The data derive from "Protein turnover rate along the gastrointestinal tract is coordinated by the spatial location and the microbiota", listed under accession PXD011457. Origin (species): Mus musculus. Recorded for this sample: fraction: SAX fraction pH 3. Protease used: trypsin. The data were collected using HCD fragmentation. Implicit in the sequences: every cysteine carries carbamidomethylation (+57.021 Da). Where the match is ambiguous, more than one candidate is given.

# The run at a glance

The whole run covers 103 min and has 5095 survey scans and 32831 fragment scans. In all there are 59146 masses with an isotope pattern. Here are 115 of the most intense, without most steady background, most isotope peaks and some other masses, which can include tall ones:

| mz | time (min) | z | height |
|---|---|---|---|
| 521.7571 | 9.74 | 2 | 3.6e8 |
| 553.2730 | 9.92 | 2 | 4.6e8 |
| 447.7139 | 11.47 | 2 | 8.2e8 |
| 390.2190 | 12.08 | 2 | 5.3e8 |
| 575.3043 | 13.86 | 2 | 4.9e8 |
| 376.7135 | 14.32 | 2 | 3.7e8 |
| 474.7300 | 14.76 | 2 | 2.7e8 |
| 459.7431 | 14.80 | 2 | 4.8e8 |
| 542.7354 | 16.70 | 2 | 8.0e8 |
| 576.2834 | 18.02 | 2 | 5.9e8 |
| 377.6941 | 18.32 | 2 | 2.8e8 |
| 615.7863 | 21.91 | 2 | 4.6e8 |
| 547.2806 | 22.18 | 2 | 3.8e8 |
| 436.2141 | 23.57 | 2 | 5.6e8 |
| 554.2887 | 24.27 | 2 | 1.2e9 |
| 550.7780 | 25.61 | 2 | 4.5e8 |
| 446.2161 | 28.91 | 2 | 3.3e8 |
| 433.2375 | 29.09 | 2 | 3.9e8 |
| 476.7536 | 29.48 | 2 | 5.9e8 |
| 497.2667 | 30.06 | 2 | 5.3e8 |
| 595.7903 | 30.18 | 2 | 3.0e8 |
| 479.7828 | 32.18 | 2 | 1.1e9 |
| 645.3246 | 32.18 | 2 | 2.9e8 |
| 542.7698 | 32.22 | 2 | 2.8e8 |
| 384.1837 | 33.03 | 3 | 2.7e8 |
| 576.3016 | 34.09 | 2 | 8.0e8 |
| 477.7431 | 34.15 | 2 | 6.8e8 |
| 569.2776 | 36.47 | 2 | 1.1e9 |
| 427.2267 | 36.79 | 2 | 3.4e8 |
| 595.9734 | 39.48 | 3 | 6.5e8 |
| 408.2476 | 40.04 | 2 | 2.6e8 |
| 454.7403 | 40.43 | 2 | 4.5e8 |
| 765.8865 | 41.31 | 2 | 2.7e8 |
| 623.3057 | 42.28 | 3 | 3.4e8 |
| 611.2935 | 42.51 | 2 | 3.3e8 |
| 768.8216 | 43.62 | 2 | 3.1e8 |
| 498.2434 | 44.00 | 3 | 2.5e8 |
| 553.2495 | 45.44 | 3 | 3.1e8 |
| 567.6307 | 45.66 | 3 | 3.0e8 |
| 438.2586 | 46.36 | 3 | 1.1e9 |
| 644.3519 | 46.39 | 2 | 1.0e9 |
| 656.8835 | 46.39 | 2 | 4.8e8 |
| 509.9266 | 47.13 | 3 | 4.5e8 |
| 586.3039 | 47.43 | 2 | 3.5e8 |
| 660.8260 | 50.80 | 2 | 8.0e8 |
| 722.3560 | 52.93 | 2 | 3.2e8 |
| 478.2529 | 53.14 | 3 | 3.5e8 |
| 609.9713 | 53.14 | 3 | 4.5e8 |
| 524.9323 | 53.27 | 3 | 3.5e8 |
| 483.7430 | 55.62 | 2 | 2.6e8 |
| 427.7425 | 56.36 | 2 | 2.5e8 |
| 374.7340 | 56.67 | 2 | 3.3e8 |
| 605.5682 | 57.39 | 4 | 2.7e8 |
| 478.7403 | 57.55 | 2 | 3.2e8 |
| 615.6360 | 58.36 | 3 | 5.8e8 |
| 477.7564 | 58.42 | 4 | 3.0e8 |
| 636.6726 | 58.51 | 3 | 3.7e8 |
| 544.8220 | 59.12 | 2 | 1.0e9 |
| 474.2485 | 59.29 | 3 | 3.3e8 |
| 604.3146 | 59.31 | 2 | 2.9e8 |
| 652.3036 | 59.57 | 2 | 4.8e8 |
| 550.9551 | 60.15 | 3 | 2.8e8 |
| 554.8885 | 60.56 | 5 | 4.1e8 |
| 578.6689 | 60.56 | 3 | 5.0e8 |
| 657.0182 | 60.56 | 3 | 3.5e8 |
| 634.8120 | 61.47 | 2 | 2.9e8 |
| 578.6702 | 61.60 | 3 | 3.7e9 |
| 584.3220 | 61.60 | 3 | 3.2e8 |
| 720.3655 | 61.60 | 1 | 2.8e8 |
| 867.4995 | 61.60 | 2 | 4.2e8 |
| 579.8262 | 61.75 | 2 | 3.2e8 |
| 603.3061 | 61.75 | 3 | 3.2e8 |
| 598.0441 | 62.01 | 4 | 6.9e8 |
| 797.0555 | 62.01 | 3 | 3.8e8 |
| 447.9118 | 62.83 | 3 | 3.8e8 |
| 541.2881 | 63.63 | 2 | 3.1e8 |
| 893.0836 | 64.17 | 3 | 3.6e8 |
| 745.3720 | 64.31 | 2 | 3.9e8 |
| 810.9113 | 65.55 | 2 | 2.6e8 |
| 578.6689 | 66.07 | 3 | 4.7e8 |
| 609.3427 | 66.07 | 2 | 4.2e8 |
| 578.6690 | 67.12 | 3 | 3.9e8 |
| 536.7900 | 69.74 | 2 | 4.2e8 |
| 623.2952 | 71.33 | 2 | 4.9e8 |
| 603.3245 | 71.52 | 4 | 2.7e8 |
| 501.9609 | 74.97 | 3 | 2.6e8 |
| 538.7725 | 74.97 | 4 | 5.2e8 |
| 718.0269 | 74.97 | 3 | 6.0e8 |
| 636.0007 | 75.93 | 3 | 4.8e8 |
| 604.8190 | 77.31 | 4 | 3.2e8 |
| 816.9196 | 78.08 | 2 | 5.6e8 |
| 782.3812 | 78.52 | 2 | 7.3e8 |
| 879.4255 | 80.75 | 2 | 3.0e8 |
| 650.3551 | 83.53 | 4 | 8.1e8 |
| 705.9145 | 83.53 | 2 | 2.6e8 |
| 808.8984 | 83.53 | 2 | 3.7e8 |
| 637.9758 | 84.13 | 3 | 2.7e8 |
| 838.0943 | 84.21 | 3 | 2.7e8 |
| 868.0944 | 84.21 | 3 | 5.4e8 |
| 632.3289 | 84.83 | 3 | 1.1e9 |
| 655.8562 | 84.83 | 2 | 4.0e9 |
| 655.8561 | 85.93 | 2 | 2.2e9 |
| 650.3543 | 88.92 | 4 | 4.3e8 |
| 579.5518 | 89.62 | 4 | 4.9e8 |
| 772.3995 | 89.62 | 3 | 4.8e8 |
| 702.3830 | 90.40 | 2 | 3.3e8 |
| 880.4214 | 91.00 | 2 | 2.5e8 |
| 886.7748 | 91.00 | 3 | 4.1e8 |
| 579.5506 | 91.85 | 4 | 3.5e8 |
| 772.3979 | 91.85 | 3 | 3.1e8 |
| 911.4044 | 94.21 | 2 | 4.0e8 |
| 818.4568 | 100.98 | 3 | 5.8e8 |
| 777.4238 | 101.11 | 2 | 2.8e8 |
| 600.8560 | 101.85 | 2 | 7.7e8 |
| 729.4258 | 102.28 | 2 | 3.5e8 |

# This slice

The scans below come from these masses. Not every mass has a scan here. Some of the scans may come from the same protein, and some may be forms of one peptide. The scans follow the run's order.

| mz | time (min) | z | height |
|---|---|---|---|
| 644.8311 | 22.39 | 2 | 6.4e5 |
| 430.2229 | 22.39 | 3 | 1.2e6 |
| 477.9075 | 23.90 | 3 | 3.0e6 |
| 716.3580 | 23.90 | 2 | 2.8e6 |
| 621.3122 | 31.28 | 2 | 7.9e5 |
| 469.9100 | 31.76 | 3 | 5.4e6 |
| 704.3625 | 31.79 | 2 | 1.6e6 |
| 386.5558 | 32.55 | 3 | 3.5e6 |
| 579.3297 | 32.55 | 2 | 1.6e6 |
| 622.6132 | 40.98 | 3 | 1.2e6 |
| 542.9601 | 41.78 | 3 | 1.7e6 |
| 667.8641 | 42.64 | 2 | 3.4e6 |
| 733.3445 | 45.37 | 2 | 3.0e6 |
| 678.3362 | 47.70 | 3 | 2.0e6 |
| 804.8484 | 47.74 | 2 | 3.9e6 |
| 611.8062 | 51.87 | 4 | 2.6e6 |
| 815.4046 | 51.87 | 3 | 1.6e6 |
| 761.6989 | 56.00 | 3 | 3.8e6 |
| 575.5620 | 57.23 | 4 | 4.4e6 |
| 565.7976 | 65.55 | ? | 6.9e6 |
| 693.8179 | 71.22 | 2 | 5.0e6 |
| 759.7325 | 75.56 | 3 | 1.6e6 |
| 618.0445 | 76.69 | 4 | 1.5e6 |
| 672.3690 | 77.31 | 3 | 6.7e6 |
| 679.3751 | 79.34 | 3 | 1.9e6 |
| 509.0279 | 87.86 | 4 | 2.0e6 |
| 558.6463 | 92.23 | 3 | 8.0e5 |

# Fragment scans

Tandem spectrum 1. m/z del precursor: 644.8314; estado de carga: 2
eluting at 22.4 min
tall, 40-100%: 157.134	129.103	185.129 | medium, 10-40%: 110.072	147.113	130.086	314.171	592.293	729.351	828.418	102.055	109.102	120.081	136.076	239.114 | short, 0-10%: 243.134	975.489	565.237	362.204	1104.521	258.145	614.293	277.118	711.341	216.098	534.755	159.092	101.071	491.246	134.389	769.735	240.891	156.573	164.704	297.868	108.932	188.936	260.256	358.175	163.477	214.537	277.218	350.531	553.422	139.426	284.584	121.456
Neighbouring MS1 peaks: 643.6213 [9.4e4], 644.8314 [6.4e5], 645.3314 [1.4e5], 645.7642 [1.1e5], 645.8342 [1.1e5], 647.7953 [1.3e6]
Matches:
  ALEFVHTESQK, 0.99
Peak labels: immonium Q = 101.07 | immonium E = 102.06 | immonium H = 110.07 | immonium F = 120.08 | y1-H2O = 129.10 | y1-NH3 = 130.09 | y1 = 147.11 | a2 = 157.13 | b2 = 185.13 | int. SQ = 216.10 | int. HT = 239.11 | int. LE = 243.13 | y2-NH3 = 258.15 | int. EF = 277.12 | b3 = 314.17 | y3 = 362.20 | y4 = 491.25 | y5 = 592.29 | y6-H2O = 711.34 | y6 = 729.35 | y7 = 828.42 | y8 = 975.49 | y9 = 1104.52

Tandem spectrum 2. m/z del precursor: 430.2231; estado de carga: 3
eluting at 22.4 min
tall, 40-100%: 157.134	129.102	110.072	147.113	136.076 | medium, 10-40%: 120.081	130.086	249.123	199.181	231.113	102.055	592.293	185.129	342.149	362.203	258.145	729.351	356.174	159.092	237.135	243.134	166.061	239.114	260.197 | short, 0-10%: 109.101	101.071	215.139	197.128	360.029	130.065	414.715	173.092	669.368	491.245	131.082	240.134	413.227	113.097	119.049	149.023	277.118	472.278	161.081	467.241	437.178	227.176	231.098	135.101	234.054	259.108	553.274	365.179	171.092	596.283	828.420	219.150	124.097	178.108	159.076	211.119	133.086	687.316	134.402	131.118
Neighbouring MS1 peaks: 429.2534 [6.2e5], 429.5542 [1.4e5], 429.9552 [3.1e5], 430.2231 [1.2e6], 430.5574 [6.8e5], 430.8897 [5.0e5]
Same neutral mass as scan 1, at another charge and at about the same time. Recurring here: scan 1's b2, y1, y3, y4, y5, y6 and y7.
Matches:
  ALEFVHTESQK, 0.99
Peak labels: immonium Q = 101.07 | immonium E = 102.06 | immonium H = 110.07 | immonium F = 120.08 | y1-H2O = 129.10 | y1-NH3 = 130.09 | y1 = 147.11 | a2 = 157.13 | y3-NH3++ = 173.09 | b2 = 185.13 | int. HT-CO = 211.12 | int. LE-CO = 215.14 | int. TE = 231.10 | int. VH = 237.14 | int. HT = 239.11 | int. LE = 243.13 | int. EF-CO = 249.12 | y2-NH3 = 258.15 | int. EF-H2O = 259.11 | int. EF = 277.12 | y6-H2O++ = 356.17 | y3 = 362.20 | y6++ = 365.18 | y7++ = 414.72 | y4 = 491.25 | y5 = 592.29 | y6 = 729.35 | y7 = 828.42

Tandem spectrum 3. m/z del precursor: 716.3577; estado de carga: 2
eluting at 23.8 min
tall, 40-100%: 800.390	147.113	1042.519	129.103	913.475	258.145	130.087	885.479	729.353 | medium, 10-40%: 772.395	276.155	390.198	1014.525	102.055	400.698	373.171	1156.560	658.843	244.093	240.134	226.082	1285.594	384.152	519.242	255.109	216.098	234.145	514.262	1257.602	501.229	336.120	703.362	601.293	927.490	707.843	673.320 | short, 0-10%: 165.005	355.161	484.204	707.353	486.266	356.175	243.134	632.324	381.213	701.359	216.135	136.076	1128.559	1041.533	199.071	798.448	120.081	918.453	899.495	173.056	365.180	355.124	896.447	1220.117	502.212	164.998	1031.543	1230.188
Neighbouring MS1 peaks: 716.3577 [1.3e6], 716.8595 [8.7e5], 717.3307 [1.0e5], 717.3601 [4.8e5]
Matches:
  DRELSQALENEK, 0.99
Peak labels: immonium E = 102.06 | y1-H2O = 129.10 | y1-NH3 = 130.09 | y1 = 147.11 | int. SQ = 216.10 | int. EN-H2O = 226.08 | int. EL = 243.13 | int. EN = 244.09 | b2-NH3 = 255.11 | y2-H2O = 258.15 | y2 = 276.16 | b6-H2O++ = 356.18 | b6++ = 365.18 | y3-NH3 = 373.17 | b3-NH3 = 384.15 | y3 = 390.20 | b7++ = 400.70 | a4 = 486.27 | y4-H2O = 501.23 | y4-NH3 = 502.21 | b4 = 514.26 | y4 = 519.24 | b5 = 601.29 | y5 = 632.32 | y11++ = 658.84 | a6 = 701.36 | y6 = 703.36 | precursor-H2O++ = 707.35 | precursor-NH3++ = 707.84 | b6 = 729.35 | a7 = 772.40 | b7 = 800.39 | a8 = 885.48 | b8-NH3 = 896.45 | b8 = 913.48 | y8 = 918.45 | a9 = 1014.53 | y9 = 1031.54 | b9 = 1042.52 | a10 = 1128.56 | b10 = 1156.56 | a11 = 1257.60 | b11 = 1285.59

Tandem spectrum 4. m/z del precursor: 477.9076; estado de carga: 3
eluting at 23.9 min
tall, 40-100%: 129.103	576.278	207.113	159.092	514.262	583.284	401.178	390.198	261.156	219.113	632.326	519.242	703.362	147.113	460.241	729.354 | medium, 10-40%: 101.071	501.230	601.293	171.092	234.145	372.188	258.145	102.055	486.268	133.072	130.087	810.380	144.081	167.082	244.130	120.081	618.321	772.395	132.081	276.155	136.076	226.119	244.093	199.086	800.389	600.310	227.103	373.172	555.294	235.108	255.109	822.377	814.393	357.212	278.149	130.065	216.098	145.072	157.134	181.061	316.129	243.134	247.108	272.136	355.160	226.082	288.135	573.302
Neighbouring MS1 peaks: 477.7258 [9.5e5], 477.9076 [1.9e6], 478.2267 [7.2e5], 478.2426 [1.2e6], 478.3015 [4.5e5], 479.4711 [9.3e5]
Same neutral mass as scan 3, at another charge and at about the same time. Shared peaks include scan 3's b6, b7, y1, y2, y3, y4, y5 and y6.
Matches:
  DRELSQALENEK, 0.99
Peak labels: immonium Q = 101.07 | immonium E = 102.06 | y1-H2O = 129.10 | y1-NH3 = 130.09 | y1 = 147.11 | b2-NH3 = 255.11 | y2-H2O = 258.15 | b2 = 272.14 | y2 = 276.16 | y3-H2O = 372.19 | y3-NH3 = 373.17 | y3 = 390.20 | b3 = 401.18 | a4 = 486.27 | y4-H2O = 501.23 | b4 = 514.26 | y4 = 519.24 | a5 = 573.30 | b5-H2O = 583.28 | b5 = 601.29 | y5 = 632.33 | y6 = 703.36 | b6 = 729.35 | a7 = 772.40 | b7 = 800.39 | y7-NH3 = 814.39

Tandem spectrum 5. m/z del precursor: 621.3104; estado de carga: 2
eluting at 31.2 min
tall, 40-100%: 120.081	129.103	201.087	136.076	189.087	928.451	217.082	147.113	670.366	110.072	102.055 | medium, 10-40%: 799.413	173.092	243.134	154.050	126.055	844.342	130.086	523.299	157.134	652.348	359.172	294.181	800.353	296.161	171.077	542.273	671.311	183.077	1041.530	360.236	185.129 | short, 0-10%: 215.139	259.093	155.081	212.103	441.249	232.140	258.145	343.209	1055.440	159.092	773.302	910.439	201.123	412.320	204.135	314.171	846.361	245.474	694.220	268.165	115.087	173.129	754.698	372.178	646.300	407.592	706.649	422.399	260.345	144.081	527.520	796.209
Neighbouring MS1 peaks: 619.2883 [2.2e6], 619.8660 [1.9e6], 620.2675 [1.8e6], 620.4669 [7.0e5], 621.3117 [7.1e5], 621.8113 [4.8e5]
Matches:
  EALEEFYGRK, 0.99
Peak labels: a1 = 102.06 | immonium F = 120.08 | y1-H2O = 129.10 | y1-NH3 = 130.09 | immonium Y = 136.08 | y1 = 147.11 | int. AL-CO = 157.13 | a2 = 173.09 | b2-H2O = 183.08 | int. AL = 185.13 | b2 = 201.09 | int. LE-CO = 215.14 | int. LE = 243.13 | int. EE = 259.09 | b3-H2O = 296.16 | b3 = 314.17 | y3-NH3 = 343.21 | y3 = 360.24 | int. LEE = 372.18 | y4 = 523.30 | y5 = 670.37 | y6 = 799.41 | y7-H2O = 910.44 | y7 = 928.45 | y8 = 1041.53

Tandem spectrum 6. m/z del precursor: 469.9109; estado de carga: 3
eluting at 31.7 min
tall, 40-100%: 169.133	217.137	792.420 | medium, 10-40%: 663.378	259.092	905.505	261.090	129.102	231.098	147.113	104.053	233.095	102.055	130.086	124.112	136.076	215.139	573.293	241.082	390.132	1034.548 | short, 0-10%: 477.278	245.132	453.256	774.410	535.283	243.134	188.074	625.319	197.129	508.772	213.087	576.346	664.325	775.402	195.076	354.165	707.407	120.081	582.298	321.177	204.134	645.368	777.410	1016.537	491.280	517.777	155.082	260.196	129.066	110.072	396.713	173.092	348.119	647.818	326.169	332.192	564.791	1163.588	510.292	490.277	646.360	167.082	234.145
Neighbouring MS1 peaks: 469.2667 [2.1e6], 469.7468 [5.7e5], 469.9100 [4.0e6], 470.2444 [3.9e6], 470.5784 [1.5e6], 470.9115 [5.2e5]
Matches:
  LMEELESVRSSK, 0.99
Peak labels: immonium E = 102.06 | immonium M = 104.05 | y1-H2O = 129.10 | y1-NH3 = 130.09 | y1 = 147.11 | int. EL-CO = 215.14 | a2 = 217.14 | int. EE-CO = 231.10 | int. ME-CO = 233.10 | y2 = 234.15 | int. EE-H2O = 241.08 | int. EL = 243.13 | b2 = 245.13 | int. EE = 259.09 | int. ME = 261.09 | y3 = 321.18 | y6++ = 332.19 | int. MEE = 390.13 | y7++ = 396.71 | y8++ = 453.26 | y4 = 477.28 | y9-H2O++ = 508.77 | y9++ = 517.78 | y10-H2O++ = 573.29 | y5 = 576.35 | y10++ = 582.30 | y6-H2O = 645.37 | y11++ = 647.82 | y6 = 663.38 | y7-H2O = 774.41 | y7 = 792.42 | y8 = 905.51 | y9-H2O = 1016.54 | y9 = 1034.55 | y10 = 1163.59

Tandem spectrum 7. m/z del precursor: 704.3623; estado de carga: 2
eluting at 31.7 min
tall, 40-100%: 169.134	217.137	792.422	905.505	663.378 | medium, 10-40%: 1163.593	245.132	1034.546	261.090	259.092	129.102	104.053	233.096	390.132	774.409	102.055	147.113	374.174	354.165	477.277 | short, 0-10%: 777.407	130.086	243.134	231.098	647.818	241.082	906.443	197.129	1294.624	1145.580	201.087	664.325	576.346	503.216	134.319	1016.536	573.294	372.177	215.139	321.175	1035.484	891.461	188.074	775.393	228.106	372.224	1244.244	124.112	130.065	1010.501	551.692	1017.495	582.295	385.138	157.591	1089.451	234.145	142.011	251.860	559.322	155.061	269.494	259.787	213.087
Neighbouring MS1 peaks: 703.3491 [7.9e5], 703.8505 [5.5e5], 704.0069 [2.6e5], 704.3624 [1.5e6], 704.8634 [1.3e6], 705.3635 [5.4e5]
The same neutral mass as scan 6, in a different charge state and at about the same time. Shared peaks include that scan's y5, y6, y7, y8, y9, y10, y10++ and y11++.
Matches:
  LMEELESVRSSK, 0.99
Peak labels: immonium E = 102.06 | immonium M = 104.05 | y1-H2O = 129.10 | y1-NH3 = 130.09 | y1 = 147.11 | int. EL-CO = 215.14 | a2 = 217.14 | int. EE-CO = 231.10 | int. ME-CO = 233.10 | y2 = 234.15 | int. EE-H2O = 241.08 | int. EL = 243.13 | b2 = 245.13 | int. EE = 259.09 | int. ME = 261.09 | y3 = 321.18 | int. EEL-H2O = 354.17 | int. EEL = 372.18 | b3 = 374.17 | int. MEE = 390.13 | y4 = 477.28 | b4 = 503.22 | y5-NH3 = 559.32 | y10-H2O++ = 573.29 | y5 = 576.35 | y10++ = 582.30 | y11++ = 647.82 | y6 = 663.38 | y7-H2O = 774.41 | y7-NH3 = 775.39 | y7 = 792.42 | y8 = 905.51 | y9-H2O = 1016.54 | y9 = 1034.55 | y10-H2O = 1145.58 | y10 = 1163.59 | y11 = 1294.62

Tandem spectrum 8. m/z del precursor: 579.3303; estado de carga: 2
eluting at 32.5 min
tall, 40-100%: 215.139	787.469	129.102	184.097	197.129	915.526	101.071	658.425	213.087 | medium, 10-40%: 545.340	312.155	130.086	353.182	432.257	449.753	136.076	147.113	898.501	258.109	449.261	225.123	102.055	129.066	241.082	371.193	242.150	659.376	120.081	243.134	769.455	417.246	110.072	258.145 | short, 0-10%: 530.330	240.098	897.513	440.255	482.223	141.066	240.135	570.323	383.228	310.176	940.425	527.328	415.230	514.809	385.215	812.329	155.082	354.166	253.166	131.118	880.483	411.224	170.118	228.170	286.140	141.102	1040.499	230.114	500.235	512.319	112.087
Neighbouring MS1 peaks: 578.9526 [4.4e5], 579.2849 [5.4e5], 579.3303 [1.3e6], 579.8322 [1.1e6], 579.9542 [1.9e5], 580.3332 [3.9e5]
Matches:
  ELQELLREK, 0.99
Peak labels: immonium Q = 101.07 | a1 = 102.06 | immonium R-NH3 = 112.09 | y1-H2O = 129.10 | y1-NH3 = 130.09 | y1 = 147.11 | a2 = 215.14 | b2-H2O = 225.12 | int. QE-CO = 230.11 | int. QE-H2O = 240.10 | int. LQ = 242.15 | b2 = 243.13 | int. QE = 258.11 | y2-H2O = 258.15 | b3-H2O = 353.18 | b3-NH3 = 354.17 | b3 = 371.19 | y3-NH3 = 415.23 | y3 = 432.26 | y7-H2O++ = 449.26 | y7-NH3++ = 449.75 | b4-H2O = 482.22 | b4 = 500.24 | int. ELLR = 512.32 | y8++ = 514.81 | y4-H2O = 527.33 | y4 = 545.34 | precursor-H2O++ = 570.32 | y5 = 658.43 | y6-H2O = 769.46 | y6 = 787.47 | y7-H2O = 897.51 | y7-NH3 = 898.50 | y7 = 915.53

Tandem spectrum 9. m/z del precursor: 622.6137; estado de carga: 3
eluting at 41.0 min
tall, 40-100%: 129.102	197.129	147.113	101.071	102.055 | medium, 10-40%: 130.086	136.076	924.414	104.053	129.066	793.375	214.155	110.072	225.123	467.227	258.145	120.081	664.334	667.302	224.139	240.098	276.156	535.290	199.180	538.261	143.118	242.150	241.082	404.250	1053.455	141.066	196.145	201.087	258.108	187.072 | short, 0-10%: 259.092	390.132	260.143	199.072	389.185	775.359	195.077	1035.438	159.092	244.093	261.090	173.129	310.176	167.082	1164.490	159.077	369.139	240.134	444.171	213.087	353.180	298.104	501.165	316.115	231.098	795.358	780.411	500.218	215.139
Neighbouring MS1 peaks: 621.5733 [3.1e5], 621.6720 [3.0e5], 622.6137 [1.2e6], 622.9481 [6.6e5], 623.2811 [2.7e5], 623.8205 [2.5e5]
Matches:
  QLQDAEQEMEEMKEK, 0.99
Peak labels: a1 = 101.07 | immonium E = 102.06 | immonium M = 104.05 | y1-H2O = 129.10 | y1-NH3 = 130.09 | y1 = 147.11 | int. DA-CO = 159.08 | int. DA = 187.07 | int. AE = 201.09 | a2 = 214.16 | b2-H2O = 224.14 | b2-NH3 = 225.12 | int. EE-CO = 231.10 | int. EQ-H2O = 240.10 | int. EE-H2O = 241.08 | b2 = 242.15 | int. QD = 244.09 | int. EQ = 258.11 | y2-H2O = 258.15 | int. EE = 259.09 | int. MK = 260.14 | int. EM = 261.09 | y2 = 276.16 | int. DAE-H2O = 298.10 | int. DAE = 316.12 | b3-NH3 = 353.18 | int. EMK = 389.19 | int. EME = 390.13 | y3 = 404.25 | int. QDAE = 444.17 | b4-H2O = 467.23 | y4 = 535.29 | b5-H2O = 538.26 | y5 = 664.33 | b6-H2O = 667.30 | y6-H2O = 775.36 | y6 = 793.38 | b7-H2O = 795.36 | y7 = 924.41 | y8-H2O = 1035.44 | y8 = 1053.46 | y9-NH3 = 1164.49

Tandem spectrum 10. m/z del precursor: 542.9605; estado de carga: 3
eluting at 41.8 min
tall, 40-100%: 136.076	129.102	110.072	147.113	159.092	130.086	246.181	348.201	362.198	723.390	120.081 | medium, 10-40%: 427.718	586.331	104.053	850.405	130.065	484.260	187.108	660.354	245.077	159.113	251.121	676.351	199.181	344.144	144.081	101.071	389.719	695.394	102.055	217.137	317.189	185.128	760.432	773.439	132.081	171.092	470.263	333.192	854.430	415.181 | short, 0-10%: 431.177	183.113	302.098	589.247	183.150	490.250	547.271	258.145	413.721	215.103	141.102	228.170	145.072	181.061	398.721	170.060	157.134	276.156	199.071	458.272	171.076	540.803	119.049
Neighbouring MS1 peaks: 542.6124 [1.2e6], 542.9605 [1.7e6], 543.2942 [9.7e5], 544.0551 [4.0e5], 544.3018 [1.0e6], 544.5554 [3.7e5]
Matches:
  STRLQHMILADDVK, 0.99
Peak labels: immonium Q = 101.07 | immonium M = 104.05 | immonium H = 110.07 | y1-H2O = 129.10 | y1-NH3 = 130.09 | y1 = 147.11 | int. LA-CO = 157.13 | b2-H2O = 171.08 | int. LA = 185.13 | int. DV-CO = 187.11 | int. DV = 215.10 | y2-H2O = 228.17 | y2 = 246.18 | int. ADD = 302.10 | b6++ = 362.20 | int. LADD = 415.18 | b7++ = 427.72 | b4 = 458.27 | b8++ = 484.26 | b9++ = 540.80 | y5 = 547.27 | b5 = 586.33 | y6 = 660.35 | a6 = 695.39 | b6 = 723.39 | y7 = 773.44 | b7 = 854.43

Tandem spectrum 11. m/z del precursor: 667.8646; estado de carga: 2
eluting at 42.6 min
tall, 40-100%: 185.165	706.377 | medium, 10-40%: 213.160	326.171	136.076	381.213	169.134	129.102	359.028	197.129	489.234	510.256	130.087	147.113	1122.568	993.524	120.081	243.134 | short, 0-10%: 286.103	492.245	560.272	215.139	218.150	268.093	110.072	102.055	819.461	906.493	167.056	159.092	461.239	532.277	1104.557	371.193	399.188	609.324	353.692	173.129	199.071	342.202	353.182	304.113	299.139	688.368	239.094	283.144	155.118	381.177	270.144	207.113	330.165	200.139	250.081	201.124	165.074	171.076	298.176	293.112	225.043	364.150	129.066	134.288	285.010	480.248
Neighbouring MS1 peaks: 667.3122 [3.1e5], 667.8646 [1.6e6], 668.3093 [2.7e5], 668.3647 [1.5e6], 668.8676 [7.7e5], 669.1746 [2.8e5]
Matches:
  VIESSIPVEYAK, 0.99
Peak labels: immonium E = 102.06 | y1-H2O = 129.10 | y1-NH3 = 130.09 | immonium Y = 136.08 | y1 = 147.11 | int. PV-CO = 169.13 | a2 = 185.17 | int. PV = 197.13 | y2-H2O = 200.14 | y2-NH3 = 201.12 | b2 = 213.16 | int. IE-CO = 215.14 | y2 = 218.15 | int. IE = 243.13 | int. ESS-H2O = 286.10 | int. EY = 293.11 | int. SIP = 298.18 | int. ESS = 304.11 | int. PVE = 326.17 | int. IES = 330.17 | b3 = 342.20 | y6++ = 353.69 | int. EYA = 364.15 | y3 = 381.21 | int. PVEY = 489.23 | y4-H2O = 492.25 | y4 = 510.26 | int. PVEYA = 560.27 | y5 = 609.32 | y6-H2O = 688.37 | y6 = 706.38 | y7 = 819.46 | y8 = 906.49 | y9 = 993.52 | y10-H2O = 1104.56 | y10 = 1122.57

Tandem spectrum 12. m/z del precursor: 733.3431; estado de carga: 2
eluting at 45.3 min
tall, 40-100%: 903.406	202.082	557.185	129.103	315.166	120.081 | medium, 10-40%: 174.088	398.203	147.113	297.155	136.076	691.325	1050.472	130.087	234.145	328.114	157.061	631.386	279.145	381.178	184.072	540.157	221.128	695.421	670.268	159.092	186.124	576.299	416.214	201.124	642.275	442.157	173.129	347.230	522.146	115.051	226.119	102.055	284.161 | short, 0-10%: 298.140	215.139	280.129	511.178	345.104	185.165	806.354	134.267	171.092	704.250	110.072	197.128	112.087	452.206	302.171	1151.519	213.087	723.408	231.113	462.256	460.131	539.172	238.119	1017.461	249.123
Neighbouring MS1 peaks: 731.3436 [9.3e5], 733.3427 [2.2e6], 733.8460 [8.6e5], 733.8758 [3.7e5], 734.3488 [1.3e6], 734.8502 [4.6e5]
Matches:
  NSLTFPDDNDISK, 0.99
Peak labels: immonium F = 120.08 | y1-H2O = 129.10 | y1-NH3 = 130.09 | y1 = 147.11 | int. SL-CO = 173.13 | a2 = 174.09 | b2-H2O = 184.07 | int. LT-H2O = 197.13 | int. SL = 201.12 | b2 = 202.08 | int. PD = 213.09 | int. LT = 215.14 | int. TF-CO = 221.13 | int. TF-H2O = 231.11 | y2 = 234.15 | int. TF = 249.12 | int. SLT-H2O = 284.16 | b3-H2O = 297.16 | b3-NH3 = 298.14 | int. SLT = 302.17 | b3 = 315.17 | int. PDD = 328.11 | int. DDN = 345.10 | y3 = 347.23 | b4-H2O = 398.20 | b4 = 416.21 | int. PDDN = 442.16 | y8++ = 452.21 | int. DDND = 460.13 | y4 = 462.26 | int. PDDND = 557.19 | y5 = 576.30 | int. PDDNDI = 670.27 | y6 = 691.33 | y7 = 806.35 | y8 = 903.41 | y9 = 1050.47 | y10 = 1151.52

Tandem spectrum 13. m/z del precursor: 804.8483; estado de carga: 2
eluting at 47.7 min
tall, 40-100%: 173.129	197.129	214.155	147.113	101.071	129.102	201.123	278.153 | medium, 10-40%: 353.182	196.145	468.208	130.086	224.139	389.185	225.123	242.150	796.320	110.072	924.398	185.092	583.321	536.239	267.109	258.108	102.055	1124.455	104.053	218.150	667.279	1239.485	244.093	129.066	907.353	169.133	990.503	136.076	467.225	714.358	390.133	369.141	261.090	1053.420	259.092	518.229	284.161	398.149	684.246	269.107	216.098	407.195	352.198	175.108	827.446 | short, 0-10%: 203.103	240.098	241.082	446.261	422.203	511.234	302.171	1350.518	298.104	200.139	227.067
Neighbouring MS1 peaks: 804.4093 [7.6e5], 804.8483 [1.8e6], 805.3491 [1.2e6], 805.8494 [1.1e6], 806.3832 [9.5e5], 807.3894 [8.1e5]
Compared with scan 9, the neutral mass is about 257.14 Da lighter. Recurring here: that scan's b2 and y1. Moved by the same mass: scan 9's y4 to 278.15 (y2 here), y5 to 407.20 (y3 here), y6 to 536.24 (y4 here), y7 to 667.28 (y5 here), y8 to 796.32 (y6 here).
Matches:
  QLQDAEQEMEEMK, 0.99
Peak labels: a1 = 101.07 | immonium E = 102.06 | immonium M = 104.05 | y1-H2O = 129.10 | y1-NH3 = 130.09 | y1 = 147.11 | a2 = 214.16 | int. QD-CO = 216.10 | b2-H2O = 224.14 | b2-NH3 = 225.12 | int. EQ-H2O = 240.10 | int. EE-H2O = 241.08 | b2 = 242.15 | int. QD = 244.09 | int. EQ = 258.11 | int. EE = 259.09 | int. EM = 261.09 | y2 = 278.15 | b3-H2O = 352.20 | b3-NH3 = 353.18 | y3-H2O = 389.19 | int. EME = 390.13 | y3 = 407.20 | b4-H2O = 467.23 | b4-NH3 = 468.21 | y4-H2O = 518.23 | y4 = 536.24 | y5 = 667.28 | y6 = 796.32 | y7-NH3 = 907.35 | y8 = 1053.42 | y9 = 1124.46 | y10 = 1239.49 | y11-NH3 = 1350.52

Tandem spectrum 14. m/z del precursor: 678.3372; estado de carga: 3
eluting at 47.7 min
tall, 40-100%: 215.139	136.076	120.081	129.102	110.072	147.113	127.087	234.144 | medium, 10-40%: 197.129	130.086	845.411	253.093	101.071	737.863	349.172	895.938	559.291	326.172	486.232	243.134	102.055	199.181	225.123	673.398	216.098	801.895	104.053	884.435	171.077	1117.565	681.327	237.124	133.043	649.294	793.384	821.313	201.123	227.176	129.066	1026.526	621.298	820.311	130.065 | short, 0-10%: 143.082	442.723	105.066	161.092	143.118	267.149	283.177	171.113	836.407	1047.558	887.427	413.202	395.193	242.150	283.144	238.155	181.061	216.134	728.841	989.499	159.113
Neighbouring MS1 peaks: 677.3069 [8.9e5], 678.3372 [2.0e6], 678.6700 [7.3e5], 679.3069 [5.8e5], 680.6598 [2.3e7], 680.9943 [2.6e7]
Matches:
  ELTSQLEDARQLYHDSK, 0.99
Peak labels: immonium Q = 101.07 | a1 = 102.06 | immonium H = 110.07 | y1-H2O = 129.10 | y1-NH3 = 130.09 | immonium Y = 136.08 | y1 = 147.11 | a2 = 215.14 | int. SQ = 216.10 | y2-H2O = 216.13 | b2-H2O = 225.12 | y2 = 234.14 | int. QL = 242.15 | b2 = 243.13 | int. HD = 253.09 | b3-H2O = 326.17 | y3 = 349.17 | b4-H2O = 413.20 | y4 = 486.23 | y9++ = 559.29 | y5 = 649.29 | y11++ = 681.33 | y12++ = 737.86 | y13-NH3++ = 793.38 | y13++ = 801.90 | y14-H2O++ = 836.41 | y14++ = 845.41 | y15-NH3++ = 887.43 | y15++ = 895.94 | y9 = 1117.57

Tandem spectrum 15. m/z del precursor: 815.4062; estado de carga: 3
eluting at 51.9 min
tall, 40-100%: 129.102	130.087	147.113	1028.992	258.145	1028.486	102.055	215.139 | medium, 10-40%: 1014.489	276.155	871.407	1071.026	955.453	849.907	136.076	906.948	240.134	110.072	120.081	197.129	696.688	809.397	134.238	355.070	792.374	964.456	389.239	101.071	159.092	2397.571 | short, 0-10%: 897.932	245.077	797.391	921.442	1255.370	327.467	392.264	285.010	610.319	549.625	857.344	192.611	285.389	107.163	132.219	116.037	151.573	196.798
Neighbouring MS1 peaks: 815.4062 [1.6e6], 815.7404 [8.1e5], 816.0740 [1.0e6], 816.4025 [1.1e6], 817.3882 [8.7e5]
Matches:
  ELDEEGNQRRNLESAVSQIEK, 0.90
Peak labels: immonium Q = 101.07 | a1 = 102.06 | y1-H2O = 129.10 | y1-NH3 = 130.09 | y1 = 147.11 | a2 = 215.14 | int. DE = 245.08 | y2-H2O = 258.15 | y2 = 276.16 | y3 = 389.24 | b13++ = 792.37 | precursor-H2O+++ = 809.40 | b15++ = 871.41 | b17-H2O++ = 955.45 | b17++ = 964.46 | b18++ = 1028.49 | b18++ M+1 = 1028.99

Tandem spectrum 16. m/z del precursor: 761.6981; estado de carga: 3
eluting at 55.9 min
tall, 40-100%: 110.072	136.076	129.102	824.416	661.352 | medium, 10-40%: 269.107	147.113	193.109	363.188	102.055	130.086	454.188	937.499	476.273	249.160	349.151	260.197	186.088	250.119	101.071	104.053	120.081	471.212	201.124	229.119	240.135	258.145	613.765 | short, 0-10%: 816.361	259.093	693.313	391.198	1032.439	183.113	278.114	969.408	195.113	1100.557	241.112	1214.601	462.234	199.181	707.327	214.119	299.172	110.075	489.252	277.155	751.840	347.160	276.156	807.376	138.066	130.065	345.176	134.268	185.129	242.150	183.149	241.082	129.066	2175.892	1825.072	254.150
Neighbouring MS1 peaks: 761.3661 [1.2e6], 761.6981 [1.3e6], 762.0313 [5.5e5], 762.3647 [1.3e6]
Matches:
  HMGQKEEEVNYLYGQLSEK as its M+1 isotope, 0.99
Peak labels: immonium Q = 101.07 | immonium E = 102.06 | immonium M = 104.05 | immonium H = 110.07 | y1-H2O = 129.10 | y1-NH3 = 130.09 | immonium Y = 136.08 | y1 = 147.11 | int. LS-H2O = 183.11 | int. GQ = 186.09 | int. LS = 201.12 | int. VN = 214.12 | int. EV = 229.12 | int. EE-H2O = 241.08 | a2 = 241.11 | int. QL = 242.15 | int. YL-CO = 249.16 | int. NY-CO = 250.12 | y2-H2O = 258.15 | int. EE = 259.09 | b2 = 269.11 | y2 = 276.16 | int. YL = 277.16 | int. NY = 278.11 | int. GQL = 299.17 | y3-H2O = 345.18 | b6-H2O++ = 347.16 | int. YGQ = 349.15 | y3 = 363.19 | int. NYL = 391.20 | b4 = 454.19 | int. LYGQ = 462.23 | y4 = 476.27 | y6 = 661.35 | b6-H2O = 693.31 | y7 = 824.42 | y8 = 937.50 | b8 = 969.41 | y9 = 1100.56 | y10 = 1214.60

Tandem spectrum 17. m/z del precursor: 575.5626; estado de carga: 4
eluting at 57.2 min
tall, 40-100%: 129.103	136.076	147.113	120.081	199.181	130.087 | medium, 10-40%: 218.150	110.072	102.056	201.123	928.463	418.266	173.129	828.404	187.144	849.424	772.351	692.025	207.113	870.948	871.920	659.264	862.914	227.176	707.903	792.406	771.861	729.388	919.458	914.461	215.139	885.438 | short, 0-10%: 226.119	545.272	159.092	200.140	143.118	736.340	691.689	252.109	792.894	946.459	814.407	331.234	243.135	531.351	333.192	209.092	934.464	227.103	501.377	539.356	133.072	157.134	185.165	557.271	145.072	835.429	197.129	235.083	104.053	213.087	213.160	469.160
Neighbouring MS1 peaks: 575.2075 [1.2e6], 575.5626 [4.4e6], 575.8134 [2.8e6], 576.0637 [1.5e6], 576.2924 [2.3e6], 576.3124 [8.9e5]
Matches:
  LLEEERDQRLTAENALSLAK, 0.99
Peak labels: immonium E = 102.06 | y1-H2O = 129.10 | y1-NH3 = 130.09 | y1 = 147.11 | a2 = 199.18 | y2-H2O = 200.14 | y2-NH3 = 201.12 | y2 = 218.15 | b2 = 227.18 | y3 = 331.23 | y4 = 418.27 | y5 = 531.35 | y18+++ = 691.69 | y18+++ M+1 = 692.03 | y13++ = 707.90 | y19+++ = 729.39 | b13++ = 792.41 | b14++ = 849.42 | b7 = 885.44

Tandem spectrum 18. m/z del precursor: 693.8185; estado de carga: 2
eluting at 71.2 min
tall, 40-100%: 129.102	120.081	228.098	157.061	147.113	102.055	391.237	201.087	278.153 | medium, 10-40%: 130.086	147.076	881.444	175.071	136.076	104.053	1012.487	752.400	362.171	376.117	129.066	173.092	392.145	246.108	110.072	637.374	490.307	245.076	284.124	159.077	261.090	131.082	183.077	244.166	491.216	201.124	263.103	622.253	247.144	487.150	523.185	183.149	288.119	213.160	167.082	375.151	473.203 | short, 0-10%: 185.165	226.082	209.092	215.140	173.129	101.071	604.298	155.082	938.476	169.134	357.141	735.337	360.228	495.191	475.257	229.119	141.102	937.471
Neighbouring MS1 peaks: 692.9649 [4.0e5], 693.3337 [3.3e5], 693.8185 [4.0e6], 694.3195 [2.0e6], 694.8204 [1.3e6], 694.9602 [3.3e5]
Matches:
  SSAEMEDFVLMK, 0.99
Peak labels: immonium E = 102.06 | immonium M = 104.05 | immonium F = 120.08 | y1-H2O = 129.10 | y1-NH3 = 130.09 | int. SA-CO = 131.08 | a2 = 147.08 | y1 = 147.11 | b2-H2O = 157.06 | int. SA = 159.08 | int. AE-CO = 173.09 | b2 = 175.07 | int. AE-H2O = 183.08 | int. VL-CO = 185.17 | int. AE = 201.09 | int. VL = 213.16 | b3-H2O = 228.10 | int. ED = 245.08 | b3 = 246.11 | int. FV = 247.14 | int. EM = 261.09 | int. DF = 263.10 | y2 = 278.15 | int. SAE = 288.12 | b4-H2O = 357.14 | int. FVL = 360.23 | int. DFV = 362.17 | b4 = 375.15 | int. MED = 376.12 | y3 = 391.24 | int. EDF = 392.15 | int. DFVL = 475.26 | y4 = 490.31 | int. EDFV = 491.22 | int. MEDF = 523.19 | y5 = 637.37 | y6 = 752.40 | y7 = 881.44 | y8 = 1012.49

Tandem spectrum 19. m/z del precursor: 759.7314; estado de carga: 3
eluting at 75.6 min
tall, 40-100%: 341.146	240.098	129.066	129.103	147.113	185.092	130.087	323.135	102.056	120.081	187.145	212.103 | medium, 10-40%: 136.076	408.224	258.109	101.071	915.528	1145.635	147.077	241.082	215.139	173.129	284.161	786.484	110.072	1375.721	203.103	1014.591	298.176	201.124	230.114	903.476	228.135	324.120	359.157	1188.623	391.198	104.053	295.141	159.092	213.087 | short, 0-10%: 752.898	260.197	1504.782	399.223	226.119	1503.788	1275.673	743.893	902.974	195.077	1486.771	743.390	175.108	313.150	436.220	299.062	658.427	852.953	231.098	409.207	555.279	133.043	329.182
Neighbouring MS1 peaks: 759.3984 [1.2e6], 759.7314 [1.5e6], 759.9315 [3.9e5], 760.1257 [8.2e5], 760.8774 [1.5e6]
Matches:
  EQTLTTVQTEMVEQERLIK as its M+1 isotope, 0.90
  EQTLTTVQ[+0.9840]TEMVEQERLIK, 0.10
The extra dalton could be deamidation or an isotope peak.
Peak labels for the leading candidate: immonium Q = 101.07 | a1 = 102.06 | immonium M = 104.05 | y1-H2O = 129.10 | y1-NH3 = 130.09 | y1 = 147.11 | int. TV-CO = 173.13 | int. TT-CO = 175.11 | int. TT-H2O = 185.09 | y3++ = 187.15 | int. TV = 201.12 | int. TT = 203.10 | int. TE-H2O = 213.09 | int. TL = 215.14 | int. VQ = 228.14 | a2 = 230.11 | int. TE = 231.10 | b2-H2O = 240.10 | b2-NH3 = 241.08 | b2 = 258.11 | y2 = 260.20 | int. TVQ = 329.18 | b3-H2O = 341.15 | b3 = 359.16 | b5-H2O = 555.28 | y5 = 658.43 | y12-H2O++ = 743.39 | y12-H2O++ M+1 = 743.89 | y6 = 786.48 | y15++ = 902.97 | y15++ M+1 = 903.48 | y7 = 915.53 | y8 = 1014.59 | y9 = 1145.64 | y11 = 1375.72 | y12-NH3 = 1486.77 | y12 = 1503.79 | y12 M+1 = 1504.78

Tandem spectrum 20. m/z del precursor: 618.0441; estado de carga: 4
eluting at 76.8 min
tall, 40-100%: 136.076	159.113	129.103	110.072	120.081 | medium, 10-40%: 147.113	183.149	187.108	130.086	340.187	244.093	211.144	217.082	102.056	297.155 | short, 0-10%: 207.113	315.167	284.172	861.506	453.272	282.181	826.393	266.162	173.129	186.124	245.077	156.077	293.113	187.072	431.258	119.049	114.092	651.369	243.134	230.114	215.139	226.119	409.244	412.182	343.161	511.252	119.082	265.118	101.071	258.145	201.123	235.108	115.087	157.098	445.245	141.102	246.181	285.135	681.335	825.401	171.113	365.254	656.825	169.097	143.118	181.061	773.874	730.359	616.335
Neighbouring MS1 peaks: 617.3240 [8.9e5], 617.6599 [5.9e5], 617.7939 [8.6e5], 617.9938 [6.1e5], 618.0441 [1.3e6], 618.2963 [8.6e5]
Matches:
  SVADGVYETSFFVNRDYSFHK as its M+1 isotope, 0.90
Peak labels: immonium E = 102.06 | immonium H = 110.07 | immonium F = 120.08 | y1-H2O = 129.10 | y1-NH3 = 130.09 | immonium Y = 136.08 | int. VA-CO = 143.12 | y1 = 147.11 | int. GV = 157.10 | a2 = 159.11 | b2-H2O = 169.10 | int. VA = 171.11 | int. AD = 187.07 | b2 = 187.11 | int. SF-CO = 207.11 | int. SF = 235.11 | int. ADG = 244.09 | b3 = 258.15 | int. YE-CO = 265.12 | y2-H2O = 266.16 | y2 = 284.17 | int. FH = 285.14 | int. YE = 293.11 | int. VADG = 343.16 | b5-H2O = 412.18 | b6-H2O = 511.25 | y10++ = 656.83 | y5 = 681.34 | y11++ = 730.36 | y12++ = 773.87

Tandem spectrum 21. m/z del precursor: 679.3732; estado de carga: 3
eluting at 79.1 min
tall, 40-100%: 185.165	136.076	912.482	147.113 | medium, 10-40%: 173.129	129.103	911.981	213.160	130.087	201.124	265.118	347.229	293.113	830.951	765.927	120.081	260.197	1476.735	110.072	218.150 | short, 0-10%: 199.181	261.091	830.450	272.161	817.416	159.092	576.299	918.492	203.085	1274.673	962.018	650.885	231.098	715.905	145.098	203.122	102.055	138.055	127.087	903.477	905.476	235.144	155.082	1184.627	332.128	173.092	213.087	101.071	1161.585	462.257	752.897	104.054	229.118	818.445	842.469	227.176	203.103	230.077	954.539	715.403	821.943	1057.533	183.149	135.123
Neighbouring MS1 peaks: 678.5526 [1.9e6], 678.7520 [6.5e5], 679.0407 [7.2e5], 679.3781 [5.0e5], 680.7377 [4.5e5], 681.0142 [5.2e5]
Matches:
  LVYETELLRTQLNDSLK as its M+1 isotope, 0.99
Peak labels: immonium Q = 101.07 | immonium E = 102.06 | y1-H2O = 129.10 | y1-NH3 = 130.09 | immonium Y = 136.08 | y1 = 147.11 | int. SL-CO = 173.13 | a2 = 185.17 | int. LL-CO = 199.18 | int. SL = 201.12 | int. ET-CO = 203.10 | int. ET-H2O = 213.09 | b2 = 213.16 | int. LL = 227.18 | int. ND = 230.08 | int. ET = 231.10 | y2 = 260.20 | int. YE-CO = 265.12 | int. YE = 293.11 | y3 = 347.23 | y4 = 462.26 | y5 = 576.30 | y11++ = 650.89 | y12++ = 715.40 | y12++ M+1 = 715.91 | y13++ = 765.93 | y14-NH3++ = 821.94 | y14++ = 830.45 | y14++ M+1 = 830.95 | y15-NH3++ = 903.48 | y15++ = 911.98 | y15++ M+1 = 912.48 | y8 = 918.49

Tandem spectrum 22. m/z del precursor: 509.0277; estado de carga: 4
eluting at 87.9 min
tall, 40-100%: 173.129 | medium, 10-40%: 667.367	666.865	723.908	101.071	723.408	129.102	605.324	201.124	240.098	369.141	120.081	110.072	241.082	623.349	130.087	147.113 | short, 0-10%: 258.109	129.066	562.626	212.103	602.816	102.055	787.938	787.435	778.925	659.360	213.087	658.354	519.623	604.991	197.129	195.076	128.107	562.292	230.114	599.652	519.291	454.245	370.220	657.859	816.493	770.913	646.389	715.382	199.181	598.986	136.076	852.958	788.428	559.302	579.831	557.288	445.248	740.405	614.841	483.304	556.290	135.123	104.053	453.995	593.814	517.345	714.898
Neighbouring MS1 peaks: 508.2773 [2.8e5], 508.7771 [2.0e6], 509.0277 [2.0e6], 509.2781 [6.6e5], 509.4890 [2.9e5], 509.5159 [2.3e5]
Matches:
  SLQEQLSSARDAVERLTK as its M+2 isotope, 0.99
Peak labels: immonium Q = 101.07 | immonium E = 102.06 | y1-H2O = 129.10 | y1-NH3 = 130.09 | y1 = 147.11 | a2 = 173.13 | b2 = 201.12 | y4 = 517.35 | y10++ = 579.83 | y11-NH3++ = 614.84 | y11++ = 623.35 | y5 = 646.39 | y12-H2O++ = 657.86 | y12-NH3++ = 658.35 | y12++ = 666.87 | y12++ M+1 = 667.37 | y13-NH3++ = 714.90 | y13++ = 723.41 | y13++ M+1 = 723.91 | y14-NH3++ = 778.93 | y14++ = 787.44 | y14++ M+1 = 787.94 | y7 = 816.49

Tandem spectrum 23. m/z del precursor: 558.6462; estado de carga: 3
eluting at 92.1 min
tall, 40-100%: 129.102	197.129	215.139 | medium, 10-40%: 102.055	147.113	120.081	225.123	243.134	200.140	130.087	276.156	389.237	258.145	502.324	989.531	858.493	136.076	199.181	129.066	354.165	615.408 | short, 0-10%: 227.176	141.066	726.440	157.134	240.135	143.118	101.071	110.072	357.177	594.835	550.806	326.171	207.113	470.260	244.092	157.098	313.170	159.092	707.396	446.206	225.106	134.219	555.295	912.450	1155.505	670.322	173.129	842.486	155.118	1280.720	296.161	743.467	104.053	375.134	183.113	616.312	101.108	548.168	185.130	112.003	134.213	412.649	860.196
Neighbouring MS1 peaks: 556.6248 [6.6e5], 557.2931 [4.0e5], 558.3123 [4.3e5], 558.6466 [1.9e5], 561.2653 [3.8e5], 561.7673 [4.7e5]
Matches:
  ELEIAKMDQLLLEK as its M+1 isotope, 0.99
Peak labels: immonium Q = 101.07 | immonium K = 101.11 | a1 = 102.06 | immonium M = 104.05 | y1-H2O = 129.10 | y1-NH3 = 130.09 | y1 = 147.11 | int. IA-CO = 157.13 | int. IA = 185.13 | int. LL-CO = 199.18 | int. AK = 200.14 | a2 = 215.14 | b2-H2O = 225.12 | int. LL = 227.18 | b2 = 243.13 | int. DQ = 244.09 | y2-H2O = 258.15 | y2 = 276.16 | b3-H2O = 354.17 | int. DQL = 357.18 | int. MDQ = 375.13 | y3 = 389.24 | int. AKMD = 446.21 | int. DQLL = 470.26 | y4 = 502.32 | y9-NH3++ = 550.81 | y10++ = 594.84 | y5 = 615.41 | y6-NH3 = 726.44 | y6 = 743.47 | y7 = 858.49 | b8-H2O = 912.45 | y8 = 989.53

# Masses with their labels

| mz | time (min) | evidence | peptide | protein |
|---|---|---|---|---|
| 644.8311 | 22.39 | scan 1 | ALEFVHTESQK | Golgb1 |
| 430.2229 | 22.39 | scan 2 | ALEFVHTESQK | Golgb1 |
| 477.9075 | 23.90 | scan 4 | DRELSQALENEK | Golgb1 |
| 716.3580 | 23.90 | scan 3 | DRELSQALENEK | Golgb1 |
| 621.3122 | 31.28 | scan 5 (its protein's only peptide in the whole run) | EALEEFYGRK | Dph5 (rests on one peptide) |
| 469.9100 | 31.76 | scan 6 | LMEELESVRSSK | Golgb1 |
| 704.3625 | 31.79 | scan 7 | LMEELESVRSSK | Golgb1 |
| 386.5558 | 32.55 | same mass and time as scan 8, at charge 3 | ELQELLREK | Golgb1 |
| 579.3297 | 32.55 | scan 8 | ELQELLREK | Golgb1 |
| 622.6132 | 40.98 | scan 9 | QLQDAEQEMEEMKEK | Golgb1 |
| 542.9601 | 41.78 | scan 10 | STRLQHMILADDVK | Nanp |
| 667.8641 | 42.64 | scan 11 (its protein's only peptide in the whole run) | VIESSIPVEYAK | Tdrd3 (rests on one peptide) |
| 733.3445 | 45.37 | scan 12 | NSLTFPDDNDISK | Rock1 |
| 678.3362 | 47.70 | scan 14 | ELTSQLEDARQLYHDSK | Golgb1 |
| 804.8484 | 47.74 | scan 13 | QLQDAEQEMEEMK | Golgb1 |
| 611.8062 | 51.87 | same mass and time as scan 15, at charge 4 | ELDEEGNQRRNLESAVSQIEK | Rock1 |
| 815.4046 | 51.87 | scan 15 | ELDEEGNQRRNLESAVSQIEK | Rock1 |
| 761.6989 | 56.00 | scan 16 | HMGQKEEEVNYLYGQLSEK as its M+1 isotope | Golgb1 |
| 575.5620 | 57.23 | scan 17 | LLEEERDQRLTAENALSLAK | Golgb1 |
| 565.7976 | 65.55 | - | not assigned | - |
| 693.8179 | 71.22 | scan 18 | SSAEMEDFVLMK | Golgb1 |
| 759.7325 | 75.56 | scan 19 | EQTLTTVQTEMVEQERLIK as its M+1 isotope | Golgb1 |
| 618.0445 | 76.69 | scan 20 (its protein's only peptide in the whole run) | SVADGVYETSFFVNRDYSFHK as its M+1 isotope | H2-Aa (rests on one peptide) |
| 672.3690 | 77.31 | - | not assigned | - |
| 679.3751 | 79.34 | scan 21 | LVYETELLRTQLNDSLK as its M+1 isotope | Golgb1 |
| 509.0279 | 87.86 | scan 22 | SLQEQLSSARDAVERLTK as its M+2 isotope | Golgb1 |
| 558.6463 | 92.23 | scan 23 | ELEIAKMDQLLLEK as its M+1 isotope | Golgb1 |

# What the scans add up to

- Scans 1, 2, 3, 4, 6, 7, 8, 9, 13, 14, 16, 17, 18, 19, 21, 22 and 23: 14 peptides of Golgb1 protein (Golgb1, B2RWW2). These scans cover residues 181-192, 873-886, 1389-1426, 1490-1507, 1575-1586, 1652-1666, 1847-1858, 1997-2005, 2032-2042, 2276-2292, 3002-3018 and 3135-3154 of its 3238 residues.
- Scans 12 and 15: 2 peptides of Rho-associated protein kinase 1 (Rock1, P70335). These scans cover residues 295-307 and 466-486 of its 1354 residues.